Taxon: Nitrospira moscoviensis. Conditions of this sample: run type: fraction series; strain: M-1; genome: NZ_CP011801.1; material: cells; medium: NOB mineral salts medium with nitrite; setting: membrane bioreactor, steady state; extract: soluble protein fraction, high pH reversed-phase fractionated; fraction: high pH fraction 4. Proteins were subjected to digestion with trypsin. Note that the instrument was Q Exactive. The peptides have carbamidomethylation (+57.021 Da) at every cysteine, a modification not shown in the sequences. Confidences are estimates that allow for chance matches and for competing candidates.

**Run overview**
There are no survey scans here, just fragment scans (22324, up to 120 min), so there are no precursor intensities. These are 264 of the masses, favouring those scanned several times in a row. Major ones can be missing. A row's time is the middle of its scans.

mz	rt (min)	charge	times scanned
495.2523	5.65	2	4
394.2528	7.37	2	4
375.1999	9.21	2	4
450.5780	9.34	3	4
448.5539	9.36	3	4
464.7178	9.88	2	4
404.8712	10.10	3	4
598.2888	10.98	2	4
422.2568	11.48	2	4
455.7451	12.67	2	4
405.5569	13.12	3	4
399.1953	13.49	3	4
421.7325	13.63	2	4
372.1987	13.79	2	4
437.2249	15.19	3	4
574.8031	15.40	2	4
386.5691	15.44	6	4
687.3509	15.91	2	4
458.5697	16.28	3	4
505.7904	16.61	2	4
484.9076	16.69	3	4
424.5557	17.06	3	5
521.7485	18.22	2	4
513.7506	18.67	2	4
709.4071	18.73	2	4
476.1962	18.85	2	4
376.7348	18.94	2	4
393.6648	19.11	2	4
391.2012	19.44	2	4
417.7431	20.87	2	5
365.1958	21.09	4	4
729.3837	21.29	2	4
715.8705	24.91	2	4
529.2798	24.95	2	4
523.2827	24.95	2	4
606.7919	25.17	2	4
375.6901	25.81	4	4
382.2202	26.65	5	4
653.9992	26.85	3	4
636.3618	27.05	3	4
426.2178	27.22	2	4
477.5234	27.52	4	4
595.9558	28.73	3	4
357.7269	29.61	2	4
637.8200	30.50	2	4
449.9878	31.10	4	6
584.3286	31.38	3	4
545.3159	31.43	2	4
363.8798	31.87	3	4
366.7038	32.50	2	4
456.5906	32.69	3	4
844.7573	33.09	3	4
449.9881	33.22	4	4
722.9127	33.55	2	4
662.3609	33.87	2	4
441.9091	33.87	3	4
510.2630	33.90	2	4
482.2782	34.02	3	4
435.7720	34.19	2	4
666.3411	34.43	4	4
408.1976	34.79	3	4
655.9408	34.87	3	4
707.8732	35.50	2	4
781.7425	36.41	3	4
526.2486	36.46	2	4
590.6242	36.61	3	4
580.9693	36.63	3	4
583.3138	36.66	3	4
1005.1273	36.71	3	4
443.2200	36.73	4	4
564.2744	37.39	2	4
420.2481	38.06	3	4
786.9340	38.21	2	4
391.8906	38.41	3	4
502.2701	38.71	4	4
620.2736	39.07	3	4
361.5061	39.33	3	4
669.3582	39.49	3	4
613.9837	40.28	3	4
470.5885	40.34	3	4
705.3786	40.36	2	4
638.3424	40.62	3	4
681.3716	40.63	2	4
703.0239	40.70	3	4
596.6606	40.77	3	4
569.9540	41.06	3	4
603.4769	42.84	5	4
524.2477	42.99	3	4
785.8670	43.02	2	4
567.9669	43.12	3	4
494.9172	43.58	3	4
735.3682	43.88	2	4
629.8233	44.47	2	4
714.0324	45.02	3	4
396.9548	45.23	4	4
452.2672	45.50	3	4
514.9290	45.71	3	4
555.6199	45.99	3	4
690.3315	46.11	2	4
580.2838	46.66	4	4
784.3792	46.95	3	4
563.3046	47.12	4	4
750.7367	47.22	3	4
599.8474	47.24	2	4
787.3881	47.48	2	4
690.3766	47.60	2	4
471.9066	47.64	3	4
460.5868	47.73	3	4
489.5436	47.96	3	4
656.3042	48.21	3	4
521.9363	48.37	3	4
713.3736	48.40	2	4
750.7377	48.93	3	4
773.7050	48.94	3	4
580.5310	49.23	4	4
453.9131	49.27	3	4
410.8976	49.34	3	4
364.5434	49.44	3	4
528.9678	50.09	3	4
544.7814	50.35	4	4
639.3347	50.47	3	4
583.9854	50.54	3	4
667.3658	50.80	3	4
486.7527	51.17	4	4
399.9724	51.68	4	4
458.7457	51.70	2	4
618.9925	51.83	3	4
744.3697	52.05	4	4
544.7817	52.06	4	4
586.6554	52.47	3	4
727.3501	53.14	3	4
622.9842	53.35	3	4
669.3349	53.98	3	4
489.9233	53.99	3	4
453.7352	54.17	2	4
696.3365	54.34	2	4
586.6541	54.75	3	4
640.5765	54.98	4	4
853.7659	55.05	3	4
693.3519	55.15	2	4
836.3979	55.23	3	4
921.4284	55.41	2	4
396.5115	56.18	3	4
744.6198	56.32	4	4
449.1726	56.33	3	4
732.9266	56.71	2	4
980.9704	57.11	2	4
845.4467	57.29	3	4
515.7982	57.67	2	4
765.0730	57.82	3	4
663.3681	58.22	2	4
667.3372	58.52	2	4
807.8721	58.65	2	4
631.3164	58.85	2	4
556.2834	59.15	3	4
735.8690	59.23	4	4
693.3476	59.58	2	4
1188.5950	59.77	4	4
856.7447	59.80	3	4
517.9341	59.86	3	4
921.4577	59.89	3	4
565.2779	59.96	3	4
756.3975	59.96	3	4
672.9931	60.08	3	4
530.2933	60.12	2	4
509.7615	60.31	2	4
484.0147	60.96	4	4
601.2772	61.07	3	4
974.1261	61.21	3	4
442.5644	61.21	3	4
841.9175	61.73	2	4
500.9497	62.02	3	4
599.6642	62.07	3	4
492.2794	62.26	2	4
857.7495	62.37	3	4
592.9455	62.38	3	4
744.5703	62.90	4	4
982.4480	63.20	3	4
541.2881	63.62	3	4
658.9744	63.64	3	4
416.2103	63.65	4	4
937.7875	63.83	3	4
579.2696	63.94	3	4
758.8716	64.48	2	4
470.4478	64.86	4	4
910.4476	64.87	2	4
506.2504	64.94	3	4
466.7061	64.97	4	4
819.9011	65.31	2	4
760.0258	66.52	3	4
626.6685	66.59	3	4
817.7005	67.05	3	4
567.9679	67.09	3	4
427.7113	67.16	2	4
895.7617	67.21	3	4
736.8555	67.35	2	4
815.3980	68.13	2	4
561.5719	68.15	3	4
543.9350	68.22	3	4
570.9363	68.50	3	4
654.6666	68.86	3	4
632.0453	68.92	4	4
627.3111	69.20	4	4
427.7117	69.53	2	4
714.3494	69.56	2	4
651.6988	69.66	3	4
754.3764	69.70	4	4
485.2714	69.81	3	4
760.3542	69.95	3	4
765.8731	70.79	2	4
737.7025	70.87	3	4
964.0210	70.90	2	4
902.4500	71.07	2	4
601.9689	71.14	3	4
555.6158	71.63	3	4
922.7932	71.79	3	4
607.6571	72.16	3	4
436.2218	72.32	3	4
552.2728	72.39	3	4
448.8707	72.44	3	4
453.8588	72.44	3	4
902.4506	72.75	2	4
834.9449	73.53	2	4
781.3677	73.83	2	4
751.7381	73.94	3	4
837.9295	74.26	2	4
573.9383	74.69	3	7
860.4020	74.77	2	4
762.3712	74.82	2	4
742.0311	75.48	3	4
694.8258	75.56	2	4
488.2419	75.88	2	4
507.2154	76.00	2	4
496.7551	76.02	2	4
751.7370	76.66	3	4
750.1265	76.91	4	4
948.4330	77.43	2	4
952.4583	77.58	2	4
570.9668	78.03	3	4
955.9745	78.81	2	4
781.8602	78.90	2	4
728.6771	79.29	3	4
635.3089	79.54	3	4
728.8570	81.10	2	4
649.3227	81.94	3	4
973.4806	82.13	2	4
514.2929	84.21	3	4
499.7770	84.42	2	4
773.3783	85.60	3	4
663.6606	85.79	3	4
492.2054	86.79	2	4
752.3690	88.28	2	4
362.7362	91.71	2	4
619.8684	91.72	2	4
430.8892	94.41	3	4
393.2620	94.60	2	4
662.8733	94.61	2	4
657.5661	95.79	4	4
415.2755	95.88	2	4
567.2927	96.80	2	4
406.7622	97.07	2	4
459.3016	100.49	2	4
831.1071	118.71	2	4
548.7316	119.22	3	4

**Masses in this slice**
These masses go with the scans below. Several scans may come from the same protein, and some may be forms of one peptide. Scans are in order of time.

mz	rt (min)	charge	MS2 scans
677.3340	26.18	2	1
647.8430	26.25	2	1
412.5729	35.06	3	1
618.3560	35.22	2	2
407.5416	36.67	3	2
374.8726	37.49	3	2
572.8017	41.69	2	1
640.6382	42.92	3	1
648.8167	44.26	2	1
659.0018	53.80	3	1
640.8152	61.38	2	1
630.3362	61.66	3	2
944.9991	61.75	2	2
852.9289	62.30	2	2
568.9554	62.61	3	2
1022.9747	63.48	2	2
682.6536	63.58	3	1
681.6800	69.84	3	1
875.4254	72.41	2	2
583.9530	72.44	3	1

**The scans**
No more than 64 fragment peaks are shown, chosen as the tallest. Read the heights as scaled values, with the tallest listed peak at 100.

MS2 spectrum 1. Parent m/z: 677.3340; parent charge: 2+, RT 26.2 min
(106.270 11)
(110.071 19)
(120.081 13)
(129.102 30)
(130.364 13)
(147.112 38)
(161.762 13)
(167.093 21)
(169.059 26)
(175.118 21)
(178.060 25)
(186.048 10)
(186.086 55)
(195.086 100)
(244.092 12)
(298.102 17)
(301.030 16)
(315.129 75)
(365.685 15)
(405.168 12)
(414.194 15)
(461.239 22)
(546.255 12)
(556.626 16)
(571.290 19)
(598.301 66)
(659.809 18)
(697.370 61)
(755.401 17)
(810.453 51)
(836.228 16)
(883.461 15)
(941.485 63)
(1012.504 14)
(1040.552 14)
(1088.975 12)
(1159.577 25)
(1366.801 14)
Explained peaks: 195.09 = b2 | 1159.58 = y10 | 167.09 = a2 | 175.12 = y1 | 571.29 = y5 | 110.07 = imm(H) | 883.46 = y8 | 1012.50 = y9 | 120.08 = imm(F)
Best hit: GHFEQALSAHTR
Assignment confidence: almost certain, 99%
Lower-ranked matches: none in contention
Protein: Uncharacterized protein (NITMOv2_3097, A0A0K2GEW9)
Probably co-isolated: ANEVMLVHTQGR, charge 2, m/z 677.84; its peaks: 186.09 = b2 | 315.13 = b3 | 414.19 = b4 | 598.30 = y5 | 697.37 = y6 | 810.45 = y7 | 941.49 = y8 | 1040.55 = y9

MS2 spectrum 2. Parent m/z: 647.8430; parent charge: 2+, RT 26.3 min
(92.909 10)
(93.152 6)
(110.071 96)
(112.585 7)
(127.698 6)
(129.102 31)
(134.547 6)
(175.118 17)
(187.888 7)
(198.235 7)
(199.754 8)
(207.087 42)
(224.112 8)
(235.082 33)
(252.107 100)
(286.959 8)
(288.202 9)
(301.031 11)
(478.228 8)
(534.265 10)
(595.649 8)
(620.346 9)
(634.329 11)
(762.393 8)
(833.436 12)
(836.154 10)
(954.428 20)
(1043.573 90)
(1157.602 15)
Explained peaks: 252.11 = b2 | 110.07 = imm(H) | 1043.57 = y10 | 235.08 = b2-NH3 | 175.12 = y1 | 1157.60 = y11 | 833.44 = y8 | 288.20 = y2 | 762.39 = y7 | 224.11 = a2
Best hit: HNPLASSTAQLR
Assignment confidence: highly likely, 90%
Lower-ranked matches: none in contention
Protein: Arsenosugar biosynthesis radical SAM protein ArsS-like C-terminal domain-containing protein (NITMOv2_4158, A0A0K2GHU4)

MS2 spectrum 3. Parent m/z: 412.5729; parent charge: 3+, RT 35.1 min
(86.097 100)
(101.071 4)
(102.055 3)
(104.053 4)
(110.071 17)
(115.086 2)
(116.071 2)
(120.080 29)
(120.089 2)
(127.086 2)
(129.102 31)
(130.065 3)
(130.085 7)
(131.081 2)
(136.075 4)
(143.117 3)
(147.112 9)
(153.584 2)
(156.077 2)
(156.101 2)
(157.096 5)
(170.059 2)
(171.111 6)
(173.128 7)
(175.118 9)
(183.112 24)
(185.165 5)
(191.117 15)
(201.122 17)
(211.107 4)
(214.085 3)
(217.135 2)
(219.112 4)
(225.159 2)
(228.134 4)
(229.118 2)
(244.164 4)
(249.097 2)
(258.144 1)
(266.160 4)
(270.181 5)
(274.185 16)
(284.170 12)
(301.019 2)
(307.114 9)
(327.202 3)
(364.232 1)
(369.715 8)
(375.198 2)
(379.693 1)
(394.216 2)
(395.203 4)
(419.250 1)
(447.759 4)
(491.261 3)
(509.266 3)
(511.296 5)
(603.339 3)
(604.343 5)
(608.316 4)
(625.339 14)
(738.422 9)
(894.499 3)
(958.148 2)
Explained peaks: 86.10 = imm(L/I) | 129.10 = y1-H2O | 110.07 = imm(H) | 201.12 = a2 | 625.34 = y5 | 284.17 = y2 | 738.42 = y6 | 147.11 = y1 | 369.72 = y6²⁺ | 130.09 = y1-NH3 | 171.11 = int(IG) | 157.10 = int(GV) | 270.18 = int(VIG) | 511.30 = y4 | 266.16 = y2-H2O | 447.76 = y8²⁺ | 608.32 = y5-NH3 | 101.07 = imm(Q) | 395.20 = y3-NH3 | 211.11 = b2-H2O | 228.13 = int(IN) | 102.06 = a1 | 327.20 = int(VIN) | 143.12 = int(IG-CO) | 229.12 = b2 | 394.22 = y3-H2O | 419.25 = y7²⁺
Best hit: EVIGVINVQHK
Assignment confidence: almost certain, 99%
Lower-ranked matches: none in contention
Protein: ANTAR domain-containing protein (NITMOv2_1249, A0A0K2GAP7)

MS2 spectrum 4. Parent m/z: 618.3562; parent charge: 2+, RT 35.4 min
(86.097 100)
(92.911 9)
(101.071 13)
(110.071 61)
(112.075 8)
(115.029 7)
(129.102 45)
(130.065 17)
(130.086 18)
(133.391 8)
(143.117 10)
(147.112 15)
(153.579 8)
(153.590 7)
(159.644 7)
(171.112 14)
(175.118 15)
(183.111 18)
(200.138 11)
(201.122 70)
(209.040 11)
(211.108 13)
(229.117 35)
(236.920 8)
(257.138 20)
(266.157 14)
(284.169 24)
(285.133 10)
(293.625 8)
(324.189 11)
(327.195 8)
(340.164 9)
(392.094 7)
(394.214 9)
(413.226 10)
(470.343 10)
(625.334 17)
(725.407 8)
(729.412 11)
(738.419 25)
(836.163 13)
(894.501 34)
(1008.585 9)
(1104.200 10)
The same neutral mass as scan 3, at another charge and at about the same time. The peaks in common include that scan's b2, y1, y2, y5 and y6.
Explained peaks: 86.10 = imm(L/I) | 201.12 = a2 | 110.07 = imm(H) | 129.10 = y1-H2O | 229.12 = b2 | 894.50 = y8 | 738.42 = y6 | 284.17 = y2 | 130.09 = y1-NH3 | 625.33 = y5 | 147.11 = y1 | 171.11 = int(IG) | 266.16 = y2-H2O | 101.07 = imm(Q) | 211.11 = b2-H2O | 324.19 = b3-H2O | 143.12 = int(IG-CO) | 394.21 = y3-H2O | 725.41 = b7
Best hit: EVIGVINVQHK
Assignment confidence: almost certain, 99%
Lower-ranked matches: none in contention
Protein: ANTAR domain-containing protein (NITMOv2_1249, A0A0K2GAP7)

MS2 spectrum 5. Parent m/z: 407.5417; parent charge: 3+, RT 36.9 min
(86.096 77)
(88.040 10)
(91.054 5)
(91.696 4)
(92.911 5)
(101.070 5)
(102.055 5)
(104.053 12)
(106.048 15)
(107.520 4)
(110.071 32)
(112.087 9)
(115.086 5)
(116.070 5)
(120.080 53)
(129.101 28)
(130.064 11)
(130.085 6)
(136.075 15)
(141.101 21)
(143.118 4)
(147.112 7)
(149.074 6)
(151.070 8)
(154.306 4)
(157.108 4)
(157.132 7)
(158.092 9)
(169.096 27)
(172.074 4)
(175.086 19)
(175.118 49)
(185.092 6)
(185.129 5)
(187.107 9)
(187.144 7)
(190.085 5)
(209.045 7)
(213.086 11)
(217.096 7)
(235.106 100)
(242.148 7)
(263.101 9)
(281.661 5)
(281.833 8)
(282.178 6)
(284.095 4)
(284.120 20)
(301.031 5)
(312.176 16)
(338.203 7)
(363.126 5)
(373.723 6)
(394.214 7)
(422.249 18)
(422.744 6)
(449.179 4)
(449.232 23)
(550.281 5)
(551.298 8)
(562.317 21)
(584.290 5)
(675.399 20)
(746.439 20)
Explained peaks: 235.11 = a2 | 86.10 = imm(L/I) | 120.08 = imm(F) | 175.12 = y1 | 110.07 = imm(H) | 169.10 = int(PA) | 449.23 = y3 | 562.32 = y4 | 141.10 = int(PA-CO) | 675.40 = y5 | 746.44 = y6 | 284.12 = int(DPA) | 422.25 = y7²⁺ | 312.18 = y2 | 213.09 = int(DP) | 88.04 = a1 | 158.09 = y1-NH3 | 112.09 = imm(R-NH3) | 263.10 = b2 | 281.83 = y7³⁺ | 338.20 = y5²⁺ | 157.13 = int(AL-CO) | 185.09 = int(DP-CO) | 373.72 = y6²⁺ | 282.18 = int(PAL) | 281.66 = y4²⁺ | 185.13 = int(AL) | 157.11 = y1-H2O
Best hit: DFDPALLHHR
Assignment confidence: almost certain, 99%
Lower-ranked matches: none in contention
Protein: Arsenosugar biosynthesis radical SAM protein ArsS-like C-terminal domain-containing protein (NITMOv2_4158, A0A0K2GHU4)

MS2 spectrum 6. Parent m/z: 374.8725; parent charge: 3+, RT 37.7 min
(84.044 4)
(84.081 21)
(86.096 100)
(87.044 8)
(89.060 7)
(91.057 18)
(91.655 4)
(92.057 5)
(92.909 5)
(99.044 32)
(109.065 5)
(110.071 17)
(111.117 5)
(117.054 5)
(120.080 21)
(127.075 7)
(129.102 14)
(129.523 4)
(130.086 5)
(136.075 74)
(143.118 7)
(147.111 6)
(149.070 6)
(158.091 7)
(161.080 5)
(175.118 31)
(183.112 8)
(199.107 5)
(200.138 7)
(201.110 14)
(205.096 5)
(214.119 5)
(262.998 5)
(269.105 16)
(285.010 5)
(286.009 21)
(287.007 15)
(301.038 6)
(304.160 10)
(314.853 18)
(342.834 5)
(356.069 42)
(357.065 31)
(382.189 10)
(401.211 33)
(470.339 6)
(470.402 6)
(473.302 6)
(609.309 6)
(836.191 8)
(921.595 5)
Explained peaks: 86.10 = imm(L/I) | 401.21 = y3 | 175.12 = y1 | 110.07 = imm(H) | 269.11 = b2 | 201.11 = y3²⁺ | 304.16 = y2 | 382.19 = b3 | 158.09 = y1-NH3 | 609.31 = b6 | 84.04 = imm(E-H2O)
Best hit: MHIVAGLPER
Assignment confidence: almost certain, 99%
Lower-ranked matches: none in contention
Protein: Putative N-carbamoyl-D-amino acid hydrolase (NITMOv2_3595, A0A0K2GHA1)

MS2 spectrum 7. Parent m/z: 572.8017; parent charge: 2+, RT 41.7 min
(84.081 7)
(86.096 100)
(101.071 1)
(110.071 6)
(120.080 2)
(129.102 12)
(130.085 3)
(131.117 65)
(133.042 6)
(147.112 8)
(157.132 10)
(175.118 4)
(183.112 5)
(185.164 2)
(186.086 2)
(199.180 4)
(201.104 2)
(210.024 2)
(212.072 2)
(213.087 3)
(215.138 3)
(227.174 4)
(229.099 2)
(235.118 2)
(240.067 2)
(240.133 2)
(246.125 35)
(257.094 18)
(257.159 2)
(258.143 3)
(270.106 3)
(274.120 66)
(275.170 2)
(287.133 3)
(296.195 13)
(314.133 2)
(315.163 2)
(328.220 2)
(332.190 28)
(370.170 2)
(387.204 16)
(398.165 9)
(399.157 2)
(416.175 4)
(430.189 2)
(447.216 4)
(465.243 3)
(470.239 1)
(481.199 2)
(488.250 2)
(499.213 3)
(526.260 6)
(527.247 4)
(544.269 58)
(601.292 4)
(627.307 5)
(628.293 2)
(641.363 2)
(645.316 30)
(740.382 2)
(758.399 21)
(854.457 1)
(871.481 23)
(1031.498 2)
Explained peaks: 86.10 = imm(L/I) | 274.12 = b2 | 544.27 = y5 | 246.13 = a2 | 645.32 = y6 | 332.19 = y3 | 871.48 = y8 | 758.40 = y7 | 387.20 = b3 | 129.10 = y1-H2O | 398.17 = int(PDGQ) | 147.11 = y1 | 84.08 = imm(K-NH3) | 526.26 = y5-H2O | 133.04 = imm(C(cam)) | 627.31 = y6-H2O | 447.22 = y4 | 227.17 = int(LI) | 527.25 = y5-NH3 | 199.18 = int(LI-CO) | 270.11 = int(PDG) | 213.09 = int(PD) | 258.14 = y2-NH3 | 130.09 = y1-NH3 | 215.14 = int(IT) | 186.09 = int(GQ) | 740.38 = y7-H2O | 275.17 = y2 | 628.29 = y6-NH3 | 315.16 = y3-NH3 | 328.22 = int(LIT) | 314.13 = int(TPD) | 430.19 = y4-NH3 | 257.16 = y2-H2O | 488.25 = int(CLIT) | 101.07 = imm(Q) | 854.46 = y8-NH3
Best hit: LCLITPDGQK
Assignment confidence: almost certain, 99%
Lower-ranked matches: none in contention
Protein: Protein TolB (tolB, A0A0K2GGW8)

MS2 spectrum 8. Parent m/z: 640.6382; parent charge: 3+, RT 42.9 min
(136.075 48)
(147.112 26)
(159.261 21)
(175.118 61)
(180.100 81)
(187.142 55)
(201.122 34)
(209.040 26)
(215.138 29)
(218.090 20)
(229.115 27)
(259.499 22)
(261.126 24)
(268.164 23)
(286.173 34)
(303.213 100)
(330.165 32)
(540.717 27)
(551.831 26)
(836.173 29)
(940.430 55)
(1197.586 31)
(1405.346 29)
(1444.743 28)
Explained peaks: -
Best hit: none found

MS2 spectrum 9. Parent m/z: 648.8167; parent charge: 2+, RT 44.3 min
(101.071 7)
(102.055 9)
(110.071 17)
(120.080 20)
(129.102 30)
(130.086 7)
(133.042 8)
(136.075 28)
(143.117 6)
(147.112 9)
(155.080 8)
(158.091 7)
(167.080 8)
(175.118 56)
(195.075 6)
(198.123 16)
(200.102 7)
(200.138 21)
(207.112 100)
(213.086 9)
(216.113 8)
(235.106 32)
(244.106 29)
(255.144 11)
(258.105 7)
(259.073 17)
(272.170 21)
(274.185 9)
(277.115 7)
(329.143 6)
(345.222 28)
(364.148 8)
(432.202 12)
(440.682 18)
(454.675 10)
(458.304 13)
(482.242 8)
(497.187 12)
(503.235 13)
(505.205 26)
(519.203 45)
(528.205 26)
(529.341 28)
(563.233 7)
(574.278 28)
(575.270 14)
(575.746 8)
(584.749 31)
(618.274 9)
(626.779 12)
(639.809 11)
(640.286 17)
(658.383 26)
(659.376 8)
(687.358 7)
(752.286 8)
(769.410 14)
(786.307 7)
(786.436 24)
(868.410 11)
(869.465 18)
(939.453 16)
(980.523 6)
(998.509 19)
Explained peaks: 207.11 = a2 | 175.12 = y1 | 235.11 = b2 | 345.22 = y3 | 529.34 = y5 | 658.38 = y6 | 786.44 = y7 | 120.08 = imm(F) | 769.41 = y7-NH3 | 458.30 = y4 | 639.81 = precursor-H2O²⁺ | 274.19 = y2 | 102.06 = imm(E) | 364.15 = b3 | 101.07 = imm(Q) | 158.09 = y1-NH3 | 329.14 = int(QEA)
Best hit: SFEM[Oxidation]QEALAVR
Assignment confidence: highly likely, 90%
Lower-ranked matches: none in contention
Protein: ANTAR domain-containing protein (NITMOv2_1249, A0A0K2GAP7)

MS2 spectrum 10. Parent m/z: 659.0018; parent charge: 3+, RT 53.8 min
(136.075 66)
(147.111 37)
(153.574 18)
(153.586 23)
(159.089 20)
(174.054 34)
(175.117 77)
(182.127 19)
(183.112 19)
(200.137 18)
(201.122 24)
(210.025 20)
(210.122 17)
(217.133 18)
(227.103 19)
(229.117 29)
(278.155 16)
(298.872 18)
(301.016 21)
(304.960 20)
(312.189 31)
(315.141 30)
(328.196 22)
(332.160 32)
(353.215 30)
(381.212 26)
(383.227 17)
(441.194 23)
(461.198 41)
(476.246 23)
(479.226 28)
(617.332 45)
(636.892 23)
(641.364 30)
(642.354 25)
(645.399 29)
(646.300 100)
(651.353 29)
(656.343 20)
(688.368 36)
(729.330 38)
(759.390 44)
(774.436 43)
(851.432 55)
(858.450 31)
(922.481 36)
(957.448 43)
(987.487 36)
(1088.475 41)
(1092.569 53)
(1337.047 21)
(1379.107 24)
Explained peaks: 175.12 = y1 | 957.45 = b8 | 774.44 = y7 | 1088.48 = b9 | 729.33 = b6 | 922.48 = y16-NH3²⁺ | 645.40 = y6 | 479.23 = b8²⁺
Best hit: NRNTQDIDMIELATGKR
Assignment confidence: highly likely, 90%
Lower-ranked matches: none in contention
Protein: Protein TolB (tolB, A0A0K2GGW8)

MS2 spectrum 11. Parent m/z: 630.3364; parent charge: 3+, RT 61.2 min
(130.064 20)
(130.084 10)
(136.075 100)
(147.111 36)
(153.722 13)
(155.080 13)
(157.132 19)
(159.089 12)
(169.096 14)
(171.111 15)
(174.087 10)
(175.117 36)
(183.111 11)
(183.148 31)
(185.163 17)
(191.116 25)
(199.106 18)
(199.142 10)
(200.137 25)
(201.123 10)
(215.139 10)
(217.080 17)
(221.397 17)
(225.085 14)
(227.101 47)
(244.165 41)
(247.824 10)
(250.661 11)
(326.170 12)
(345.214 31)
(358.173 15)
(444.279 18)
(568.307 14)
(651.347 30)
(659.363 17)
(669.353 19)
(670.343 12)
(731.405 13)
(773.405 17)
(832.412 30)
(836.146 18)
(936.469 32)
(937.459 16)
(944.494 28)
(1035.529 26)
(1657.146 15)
Explained peaks: 136.08 = imm(Y) | 244.17 = y2 | 147.11 = y1 | 345.21 = y3 | 832.41 = b8 | 651.35 = b7-H2O | 944.49 = y9 | 669.35 = b7 | 444.28 = y4 | 358.17 = b4 | 568.31 = b6 | 326.17 = b7-H2O²⁺ | 130.08 = y1-NH3
Best hit: GGKDPLTYIGNSEIVTPK
Assignment confidence: almost certain, 99%
Lower-ranked matches: none in contention
Protein: Putative N-carbamoyl-D-amino acid hydrolase (NITMOv2_3595, A0A0K2GHA1)

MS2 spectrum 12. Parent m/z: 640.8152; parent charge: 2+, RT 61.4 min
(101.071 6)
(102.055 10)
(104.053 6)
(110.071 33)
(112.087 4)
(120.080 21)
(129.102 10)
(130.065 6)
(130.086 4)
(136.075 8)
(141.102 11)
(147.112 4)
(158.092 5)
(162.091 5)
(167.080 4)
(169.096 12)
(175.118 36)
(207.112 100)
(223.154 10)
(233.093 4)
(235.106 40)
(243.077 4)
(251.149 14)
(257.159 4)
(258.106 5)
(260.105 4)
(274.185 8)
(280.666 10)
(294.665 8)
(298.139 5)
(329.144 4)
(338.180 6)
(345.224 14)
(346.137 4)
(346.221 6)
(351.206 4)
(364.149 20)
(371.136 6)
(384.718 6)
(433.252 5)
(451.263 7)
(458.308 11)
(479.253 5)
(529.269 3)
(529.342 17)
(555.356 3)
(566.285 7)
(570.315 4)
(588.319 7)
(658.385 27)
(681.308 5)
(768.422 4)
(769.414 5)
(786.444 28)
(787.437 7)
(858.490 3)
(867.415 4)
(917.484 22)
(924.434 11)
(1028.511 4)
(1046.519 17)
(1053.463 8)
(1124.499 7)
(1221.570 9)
Compared with scan 9, the neutral mass is about 16.00 Da lighter. The peaks in common include that scan's b3, y1, y2, y3, y4, y5, y6 and y7.
Explained peaks: 207.11 = a2 | 235.11 = b2 | 175.12 = y1 | 786.44 = y7 | 658.39 = y6 | 917.48 = y8 | 120.08 = imm(F) | 364.15 = b3 | 1046.52 = y9 | 529.34 = y5 | 345.22 = y3 | 458.31 = y4 | 102.06 = imm(E) | 274.19 = y2 | 104.05 = imm(M) | 384.72 = y7-H2O²⁺ | 101.07 = imm(Q) | 769.41 = y7-NH3 | 158.09 = y1-NH3 | 258.11 = int(QE) | 260.11 = int(MQ) | 112.09 = imm(R-NH3) | 1028.51 = y9-H2O | 329.14 = int(QEA) | 257.16 = y2-NH3 | 768.42 = y7-H2O | 346.14 = b3-H2O
Best hit: SFEMQEALAVR
Assignment confidence: almost certain, 99%
Lower-ranked matches: none in contention
Protein: ANTAR domain-containing protein (NITMOv2_1249, A0A0K2GAP7)
Probably co-isolated: HLLSHLPAEGSVDEVYR, charge 3, m/z 641.33; its peaks: 251.15 = b2 | 338.18 = y2 | 451.26 = b4 | 588.32 = b5 | 867.42 = y7 | 924.43 = y8 | 1221.57 = y11

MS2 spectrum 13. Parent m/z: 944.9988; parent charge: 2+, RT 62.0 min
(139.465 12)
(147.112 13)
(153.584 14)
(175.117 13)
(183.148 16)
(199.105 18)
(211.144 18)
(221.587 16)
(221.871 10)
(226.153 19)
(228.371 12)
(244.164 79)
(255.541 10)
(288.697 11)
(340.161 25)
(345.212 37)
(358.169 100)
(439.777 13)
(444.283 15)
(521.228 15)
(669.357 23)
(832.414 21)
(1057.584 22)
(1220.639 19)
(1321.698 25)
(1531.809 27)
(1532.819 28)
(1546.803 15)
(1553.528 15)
Same neutral mass as scan 11, in a different charge state. Recurring here: scan 11's b4, b7, b8, y1, y2, y3 and y4.
Explained peaks: 358.17 = b4 | 244.16 = y2 | 345.21 = y3 | 1532.82 = y14 iso1 | 1531.81 = y14 | 1321.70 = y12 | 340.16 = b4-H2O | 669.36 = b7 | 1057.58 = y10 | 832.41 = b8 | 226.15 = y2-H2O | 1220.64 = y11 | 199.11 = int(TP) | 211.14 = int(PL) | 183.15 = int(PL-CO) | 444.28 = y4 | 147.11 = y1
Best hit: GGKDPLTYIGNSEIVTPK
Assignment confidence: highly likely, 90%
Lower-ranked matches: none in contention
Protein: Putative N-carbamoyl-D-amino acid hydrolase (NITMOv2_3595, A0A0K2GHA1)

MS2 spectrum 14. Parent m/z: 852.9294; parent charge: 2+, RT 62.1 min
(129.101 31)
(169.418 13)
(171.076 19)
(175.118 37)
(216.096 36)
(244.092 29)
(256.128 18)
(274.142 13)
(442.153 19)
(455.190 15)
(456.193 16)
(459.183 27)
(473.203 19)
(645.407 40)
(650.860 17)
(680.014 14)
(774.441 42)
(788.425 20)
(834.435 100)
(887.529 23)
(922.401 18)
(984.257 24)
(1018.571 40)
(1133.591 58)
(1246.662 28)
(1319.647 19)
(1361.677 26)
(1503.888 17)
Relative to scan 10, this peptide measures about 270.14 Da lighter. Recurring here: that scan's y1, y6 and y7. Moved by the same mass: that scan's b6 to 459.18 (b4 here).
Explained peaks: 1133.59 = y10 | 774.44 = y7 | 1018.57 = y9 | 645.41 = y6 | 175.12 = y1 | 216.10 = b2 | 244.09 = int(QD) | 1246.66 = y11 | 459.18 = b4 | 1361.68 = y12 | 887.53 = y8 | 442.15 = b4-NH3
Best hit: NTQDIDMIELATGKR
Assignment confidence: almost certain, 99%
Lower-ranked matches: none in contention
Protein: Protein TolB (tolB, A0A0K2GGW8)

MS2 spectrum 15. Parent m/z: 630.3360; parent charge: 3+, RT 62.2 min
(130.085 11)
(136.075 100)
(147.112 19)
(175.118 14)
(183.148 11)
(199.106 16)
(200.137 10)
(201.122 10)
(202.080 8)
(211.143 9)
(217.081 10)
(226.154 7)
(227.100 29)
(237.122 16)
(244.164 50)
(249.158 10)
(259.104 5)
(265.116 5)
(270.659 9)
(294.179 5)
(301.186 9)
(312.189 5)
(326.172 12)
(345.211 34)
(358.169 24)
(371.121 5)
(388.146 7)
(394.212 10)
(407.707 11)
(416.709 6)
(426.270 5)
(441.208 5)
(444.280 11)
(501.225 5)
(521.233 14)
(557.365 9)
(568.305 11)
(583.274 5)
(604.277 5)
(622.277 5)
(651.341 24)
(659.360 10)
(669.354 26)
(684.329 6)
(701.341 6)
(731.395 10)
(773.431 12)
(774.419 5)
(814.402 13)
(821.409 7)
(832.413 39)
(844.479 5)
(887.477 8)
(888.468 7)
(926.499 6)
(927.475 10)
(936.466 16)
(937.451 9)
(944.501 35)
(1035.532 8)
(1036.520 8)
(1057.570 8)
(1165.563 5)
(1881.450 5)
Same precursor as scan 11. Recurring here: scan 11's b6, b7, b8, y1, y2, y3, y4 and y9.
Explained peaks: 136.08 = imm(Y) | 244.16 = y2 | 832.41 = b8 | 944.50 = y9 | 345.21 = y3 | 669.35 = b7 | 358.17 = b4 | 651.34 = b7-H2O | 147.11 = y1 | 199.11 = int(TP) | 237.12 = int(TY-CO) | 814.40 = b8-H2O | 773.43 = y7 | 326.17 = b7-H2O²⁺ | 444.28 = y4 | 407.71 = b8-H2O²⁺ | 568.31 = b6 | 130.09 = y1-NH3 | 183.15 = int(PL-CO) | 217.08 = int(SE) | 927.48 = b9-H2O | 201.12 = int(VT) | 557.37 = y5 | 211.14 = int(PL) | 202.08 = int(NS) | 1057.57 = y10 | 887.48 = y8 | 226.15 = y2-H2O | 388.15 = int(GNSE) | 926.50 = y9-H2O | 416.71 = b8²⁺ | 426.27 = y4-H2O | 265.12 = int(TY) | 312.19 = int(PLT) | 259.10 = int(GNS) | 294.18 = int(PLT-H2O)
Best hit: GGKDPLTYIGNSEIVTPK
Assignment confidence: almost certain, 99%
Lower-ranked matches: none in contention
Protein: Putative N-carbamoyl-D-amino acid hydrolase (NITMOv2_3595, A0A0K2GHA1)

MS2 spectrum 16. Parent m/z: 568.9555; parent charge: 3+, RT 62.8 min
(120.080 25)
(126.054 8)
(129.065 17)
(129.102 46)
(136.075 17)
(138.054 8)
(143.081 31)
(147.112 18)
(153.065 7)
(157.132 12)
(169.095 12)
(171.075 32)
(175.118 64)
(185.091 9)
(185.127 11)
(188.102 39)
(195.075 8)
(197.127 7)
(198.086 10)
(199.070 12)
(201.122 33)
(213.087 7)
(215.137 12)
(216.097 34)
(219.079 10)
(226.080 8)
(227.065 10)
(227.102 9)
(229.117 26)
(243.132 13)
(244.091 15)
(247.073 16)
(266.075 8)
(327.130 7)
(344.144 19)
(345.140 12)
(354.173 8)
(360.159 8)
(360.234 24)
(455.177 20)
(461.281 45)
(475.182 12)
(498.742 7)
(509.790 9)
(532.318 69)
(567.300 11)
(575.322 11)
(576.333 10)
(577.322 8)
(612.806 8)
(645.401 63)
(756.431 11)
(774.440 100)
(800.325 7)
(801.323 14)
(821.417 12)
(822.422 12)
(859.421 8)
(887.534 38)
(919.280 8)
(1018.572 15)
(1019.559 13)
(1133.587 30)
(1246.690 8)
Same neutral mass as scan 14, in a different charge state. Shared peaks include that scan's b2, y1, y6, y7, y8, y9, y10 and y11.
Explained peaks: 774.44 = y7 | 532.32 = y5 | 175.12 = y1 | 645.40 = y6 | 461.28 = y4 | 188.10 = a2 | 887.53 = y8 | 216.10 = b2 | 201.12 = int(DI-CO) | 1133.59 = y10 | 229.12 = int(DI) | 360.23 = y3 | 344.14 = int(DID) | 247.07 = int(DM) | 1018.57 = y9 | 244.09 = int(QD) | 243.13 = int(IE) | 345.14 = int(TQD) | 475.18 = int(DIDM) | 199.07 = b2-NH3 | 215.14 = int(IE-CO) | 157.13 = int(LA-CO) | 567.30 = y10²⁺ | 185.13 = int(LA) | 756.43 = y7-H2O | 198.09 = b2-H2O | 219.08 = int(DM-CO) | 509.79 = y9²⁺ | 1246.69 = y11 | 360.16 = int(IDM) | 800.33 = b7-H2O | 327.13 = b3-NH3
Best hit: NTQDIDMIELATGKR
Assignment confidence: almost certain, 99%
Lower-ranked matches: none in contention
Protein: Protein TolB (tolB, A0A0K2GGW8)

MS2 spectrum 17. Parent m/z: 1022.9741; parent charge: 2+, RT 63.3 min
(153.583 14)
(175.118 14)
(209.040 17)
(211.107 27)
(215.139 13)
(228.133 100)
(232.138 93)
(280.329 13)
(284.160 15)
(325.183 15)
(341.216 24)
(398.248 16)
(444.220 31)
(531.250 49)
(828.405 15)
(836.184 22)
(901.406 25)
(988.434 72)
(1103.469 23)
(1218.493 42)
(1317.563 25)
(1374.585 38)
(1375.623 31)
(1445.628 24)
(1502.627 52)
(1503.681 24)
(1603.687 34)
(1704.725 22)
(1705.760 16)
Explained peaks: 228.13 = b2 | 232.14 = y2 | 988.43 = y9 | 1502.63 = y15 | 531.25 = y5 | 1218.49 = y11 | 1374.59 = y13 | 1603.69 = y16 | 444.22 = y4 | 211.11 = b2-NH3 | 901.41 = y8 | 1317.56 = y12 | 1445.63 = y14 | 341.22 = b3 | 1103.47 = y10 | 1704.73 = y17 | 175.12 = y1 | 215.14 = int(LT)
Best hit: VQLTTGAGVDDSPSWSPDGR
Assignment confidence: almost certain, 99%
Lower-ranked matches: none in contention
Protein: Protein TolB (tolB, A0A0K2GGW8)

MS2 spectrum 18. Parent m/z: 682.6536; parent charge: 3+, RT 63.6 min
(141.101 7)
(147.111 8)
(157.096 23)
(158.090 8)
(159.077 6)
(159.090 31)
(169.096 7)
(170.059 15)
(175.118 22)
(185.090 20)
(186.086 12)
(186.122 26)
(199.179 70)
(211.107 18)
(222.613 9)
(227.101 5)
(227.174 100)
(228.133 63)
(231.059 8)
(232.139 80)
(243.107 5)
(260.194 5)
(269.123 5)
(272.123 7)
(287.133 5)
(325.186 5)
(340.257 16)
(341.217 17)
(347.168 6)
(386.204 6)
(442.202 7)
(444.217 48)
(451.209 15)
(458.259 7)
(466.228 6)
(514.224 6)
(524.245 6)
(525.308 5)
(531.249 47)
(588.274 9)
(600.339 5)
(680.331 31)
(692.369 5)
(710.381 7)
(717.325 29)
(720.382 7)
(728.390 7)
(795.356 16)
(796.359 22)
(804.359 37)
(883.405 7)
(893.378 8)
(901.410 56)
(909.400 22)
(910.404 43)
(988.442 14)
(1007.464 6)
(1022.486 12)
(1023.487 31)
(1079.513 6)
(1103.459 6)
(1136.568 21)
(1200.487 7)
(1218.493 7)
Explained peaks: 232.14 = y2 | 228.13 = b2 | 901.41 = y8 | 444.22 = y4 | 531.25 = y5 | 804.36 = y7 | 159.09 = imm(W) | 717.33 = y6 | 157.10 = int(GV) | 175.12 = y1 | 185.09 = int(SP) | 211.11 = b2-NH3 | 341.22 = b3 | 451.21 = y8²⁺ | 988.44 = y9 | 186.09 = int(GAG) | 222.61 = y4²⁺ | 158.09 = y1-NH3 | 231.06 = int(DD) | 1218.49 = y11 | 710.38 = b8-H2O | 883.41 = y8-H2O | 728.39 = b8 | 1200.49 = y11-H2O | 272.12 = int(GVD) | 442.20 = y8-H2O²⁺ | 514.22 = y5-NH3 | 159.08 = int(TG) | 1103.46 = y10 | 347.17 = y3 | 287.13 = int(TGAG)
Best hit: VQLTTGAGVDDSPSWSPDGR via the M+1 peak
Assignment confidence: almost certain, 99%
Lower-ranked matches: none in contention
Protein: Protein TolB (tolB, A0A0K2GGW8)

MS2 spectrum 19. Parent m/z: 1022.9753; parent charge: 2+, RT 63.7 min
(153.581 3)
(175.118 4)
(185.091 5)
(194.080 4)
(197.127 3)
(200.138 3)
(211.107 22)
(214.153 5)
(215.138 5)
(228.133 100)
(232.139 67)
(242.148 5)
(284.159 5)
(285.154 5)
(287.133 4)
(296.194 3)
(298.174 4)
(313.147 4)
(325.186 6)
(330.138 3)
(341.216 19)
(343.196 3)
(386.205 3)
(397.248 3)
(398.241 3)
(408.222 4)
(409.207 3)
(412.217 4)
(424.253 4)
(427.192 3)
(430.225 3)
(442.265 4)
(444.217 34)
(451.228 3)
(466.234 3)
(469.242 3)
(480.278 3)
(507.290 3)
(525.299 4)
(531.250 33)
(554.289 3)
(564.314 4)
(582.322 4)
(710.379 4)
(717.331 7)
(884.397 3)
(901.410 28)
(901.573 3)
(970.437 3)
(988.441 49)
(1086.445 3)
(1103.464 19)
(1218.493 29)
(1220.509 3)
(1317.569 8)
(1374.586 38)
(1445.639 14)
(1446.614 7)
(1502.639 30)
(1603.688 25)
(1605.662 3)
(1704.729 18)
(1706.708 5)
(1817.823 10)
The same precursor as scan 17 and at about the same time. The peaks in common include that scan's y9, y10, y11, y12, y13, y15, y16 and y17.
Explained peaks: 228.13 = b2 | 232.14 = y2 | 988.44 = y9 | 1374.59 = y13 | 444.22 = y4 | 531.25 = y5 | 1502.64 = y15 | 1218.49 = y11 | 901.41 = y8 | 1603.69 = y16 | 211.11 = b2-NH3 | 341.22 = b3 | 1103.46 = y10 | 1704.73 = y17 | 1817.82 = y18 | 1317.57 = y12 | 717.33 = y6 | 325.19 = int(QLT-H2O) | 242.15 = int(QL) | 215.14 = int(LT) | 185.09 = int(SP) | 214.15 = int(QL-CO) | 285.15 = int(GAGV) | 442.27 = b4 | 582.32 = b6-H2O | 175.12 = y1 | 424.25 = b4-H2O | 525.30 = b5-H2O | 710.38 = b8-H2O | 287.13 = int(TGAG) | 200.14 = a2 | 197.13 = int(LT-H2O) | 330.14 = y3-NH3 | 1086.45 = y10-NH3 | 427.19 = y4-NH3 | 343.20 = int(QLT) | 970.44 = y9-H2O
Best hit: VQLTTGAGVDDSPSWSPDGR
Assignment confidence: almost certain, 99%
Lower-ranked matches: none in contention
Protein: Protein TolB (tolB, A0A0K2GGW8)

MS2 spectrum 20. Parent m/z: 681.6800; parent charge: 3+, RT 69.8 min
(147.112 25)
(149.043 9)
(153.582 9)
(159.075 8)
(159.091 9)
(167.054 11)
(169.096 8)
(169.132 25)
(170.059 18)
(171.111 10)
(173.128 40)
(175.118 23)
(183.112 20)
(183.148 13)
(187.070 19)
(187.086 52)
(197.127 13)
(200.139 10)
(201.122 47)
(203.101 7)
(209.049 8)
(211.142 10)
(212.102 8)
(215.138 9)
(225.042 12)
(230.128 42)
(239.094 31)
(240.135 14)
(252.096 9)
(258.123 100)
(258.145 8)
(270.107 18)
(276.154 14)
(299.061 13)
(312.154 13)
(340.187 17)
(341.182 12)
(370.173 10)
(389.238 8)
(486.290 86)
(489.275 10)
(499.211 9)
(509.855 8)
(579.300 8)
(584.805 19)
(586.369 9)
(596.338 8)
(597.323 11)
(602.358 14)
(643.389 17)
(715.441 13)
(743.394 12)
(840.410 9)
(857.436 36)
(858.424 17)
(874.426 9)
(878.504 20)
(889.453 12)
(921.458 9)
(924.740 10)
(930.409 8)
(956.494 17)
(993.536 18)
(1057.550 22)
Explained peaks: 258.12 = b2 | 486.29 = y4 | 230.13 = a2 | 857.44 = y7 | 147.11 = y1 | 1057.55 = y9 | 340.19 = int(PLE) | 956.49 = y8 | 276.15 = y2 | 743.39 = y6 | 597.32 = y5-NH3 | 840.41 = y7-NH3 | 159.09 = imm(W) | 596.34 = y5-H2O | 258.15 = y2-H2O | 389.24 = y3
Best hit: AWVTGTAGEITVNEQPLEK
Assignment confidence: almost certain, 98%
Lower-ranked matches: none in contention
Protein: Small ribosomal subunit protein uS9 (rpsI, A0A0K2GB35)

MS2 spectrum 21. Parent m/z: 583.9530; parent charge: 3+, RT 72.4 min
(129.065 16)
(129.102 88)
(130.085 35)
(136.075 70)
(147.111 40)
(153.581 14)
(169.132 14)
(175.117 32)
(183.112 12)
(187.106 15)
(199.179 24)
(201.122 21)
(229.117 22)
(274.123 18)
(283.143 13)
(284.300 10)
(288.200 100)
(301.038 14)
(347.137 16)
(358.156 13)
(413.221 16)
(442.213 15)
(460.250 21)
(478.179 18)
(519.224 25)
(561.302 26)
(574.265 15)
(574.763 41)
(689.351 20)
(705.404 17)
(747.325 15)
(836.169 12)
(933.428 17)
Explained peaks: 288.20 = y2 | 175.12 = y1 | 561.30 = y5 | 460.25 = y4 | 689.35 = y6 | 274.12 = b2 | 478.18 = int(CSVM) | 933.43 = y8 | 347.14 = int(CSV) | 442.21 = b4-H2O
Best hit: ICSVMLLDEQTGDLR
Assignment confidence: almost certain, 99%
Lower-ranked matches: none in contention
Protein: ANTAR domain-containing protein (NITMOv2_1249, A0A0K2GAP7)

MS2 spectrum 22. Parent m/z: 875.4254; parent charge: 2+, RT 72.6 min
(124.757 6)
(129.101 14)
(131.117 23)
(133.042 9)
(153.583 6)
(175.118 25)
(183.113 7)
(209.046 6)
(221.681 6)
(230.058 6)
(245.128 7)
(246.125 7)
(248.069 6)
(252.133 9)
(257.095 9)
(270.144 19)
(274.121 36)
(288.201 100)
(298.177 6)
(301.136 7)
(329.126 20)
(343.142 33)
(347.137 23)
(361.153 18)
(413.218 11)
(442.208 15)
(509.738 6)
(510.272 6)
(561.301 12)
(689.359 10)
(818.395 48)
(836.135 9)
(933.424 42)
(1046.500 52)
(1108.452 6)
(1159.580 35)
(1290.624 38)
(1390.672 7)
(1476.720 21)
Same neutral mass as scan 21, at another charge and at about the same time. Shared peaks include that scan's b2, y1, y2, y5, y6 and y8.
Explained peaks: 288.20 = y2 | 1046.50 = y9 | 818.40 = y7 | 933.42 = y8 | 1290.62 = b11 | 274.12 = b2 | 1159.58 = y10 | 343.14 = b3-H2O | 175.12 = y1 | 347.14 = int(CSV) | 1476.72 = y13 | 329.13 = int(CSV-H2O) | 361.15 = b3 | 442.21 = b4-H2O | 561.30 = y5 | 689.36 = y6 | 133.04 = imm(C(cam)) | 245.13 = int(ML) | 246.13 = a2 | 230.06 = int(CS-H2O) | 248.07 = int(CS)
Best hit: ICSVMLLDEQTGDLR
Assignment confidence: almost certain, 99%
Lower-ranked matches: none in contention
Protein: ANTAR domain-containing protein (NITMOv2_1249, A0A0K2GAP7)

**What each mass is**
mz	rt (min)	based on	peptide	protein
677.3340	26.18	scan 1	GHFEQALSAHTR	Uncharacterized protein (A0A0K2GEW9)
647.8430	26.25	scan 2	HNPLASSTAQLR	Arsenosugar biosynthesis radical SAM protein ArsS-like C-terminal domain-containing protein (A0A0K2GHU4)
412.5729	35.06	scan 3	EVIGVINVQHK	ANTAR domain-containing protein (A0A0K2GAP7)
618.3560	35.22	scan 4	EVIGVINVQHK	ANTAR domain-containing protein (A0A0K2GAP7)
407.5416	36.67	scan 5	DFDPALLHHR	Arsenosugar biosynthesis radical SAM protein ArsS-like C-terminal domain-containing protein (A0A0K2GHU4)
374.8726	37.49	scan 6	MHIVAGLPER	Putative N-carbamoyl-D-amino acid hydrolase (A0A0K2GHA1)
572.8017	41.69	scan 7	LCLITPDGQK	tolB
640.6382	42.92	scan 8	unknown	-
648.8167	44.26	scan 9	SFEM[Oxidation]QEALAVR	ANTAR domain-containing protein (A0A0K2GAP7)
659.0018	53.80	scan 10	NRNTQDIDMIELATGKR	tolB
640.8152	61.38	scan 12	SFEMQEALAVR	ANTAR domain-containing protein (A0A0K2GAP7)
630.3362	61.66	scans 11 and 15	GGKDPLTYIGNSEIVTPK	Putative N-carbamoyl-D-amino acid hydrolase (A0A0K2GHA1)
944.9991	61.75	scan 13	GGKDPLTYIGNSEIVTPK	Putative N-carbamoyl-D-amino acid hydrolase (A0A0K2GHA1)
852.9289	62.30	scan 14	NTQDIDMIELATGKR	tolB
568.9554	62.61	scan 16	NTQDIDMIELATGKR	tolB
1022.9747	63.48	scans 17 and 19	VQLTTGAGVDDSPSWSPDGR	tolB
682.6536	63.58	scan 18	VQLTTGAGVDDSPSWSPDGR via the M+1 peak	tolB
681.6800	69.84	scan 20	AWVTGTAGEITVNEQPLEK	rpsI
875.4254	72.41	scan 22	ICSVMLLDEQTGDLR	ANTAR domain-containing protein (A0A0K2GAP7)
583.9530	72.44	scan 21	ICSVMLLDEQTGDLR	ANTAR domain-containing protein (A0A0K2GAP7)

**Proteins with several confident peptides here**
- Scans 2 and 5: 2 peptides of Arsenosugar biosynthesis radical SAM protein ArsS-like C-terminal domain-containing protein (NITMOv2_4158, A0A0K2GHU4). These scans cover residues 9-20 and 311-320 of its 344 residues.
- Scans 3, 4, 9, 12, 21 and 22: 3 peptides of ANTAR domain-containing protein (NITMOv2_1249, A0A0K2GAP7). These scans cover residues 141-151, 226-240 and 352-362 of its 420 residues.
- Scans 6, 11, 13 and 15: 2 peptides of Putative N-carbamoyl-D-amino acid hydrolase (NITMOv2_3595, A0A0K2GHA1). These scans cover residues 77-86 and 200-217 of its 263 residues.
- Scans 7, 10, 14, 16, 17, 18 and 19: 4 peptides of Protein TolB (tolB, A0A0K2GGW8). These scans cover residues 230-246, 369-378 and 380-399 of its 442 residues.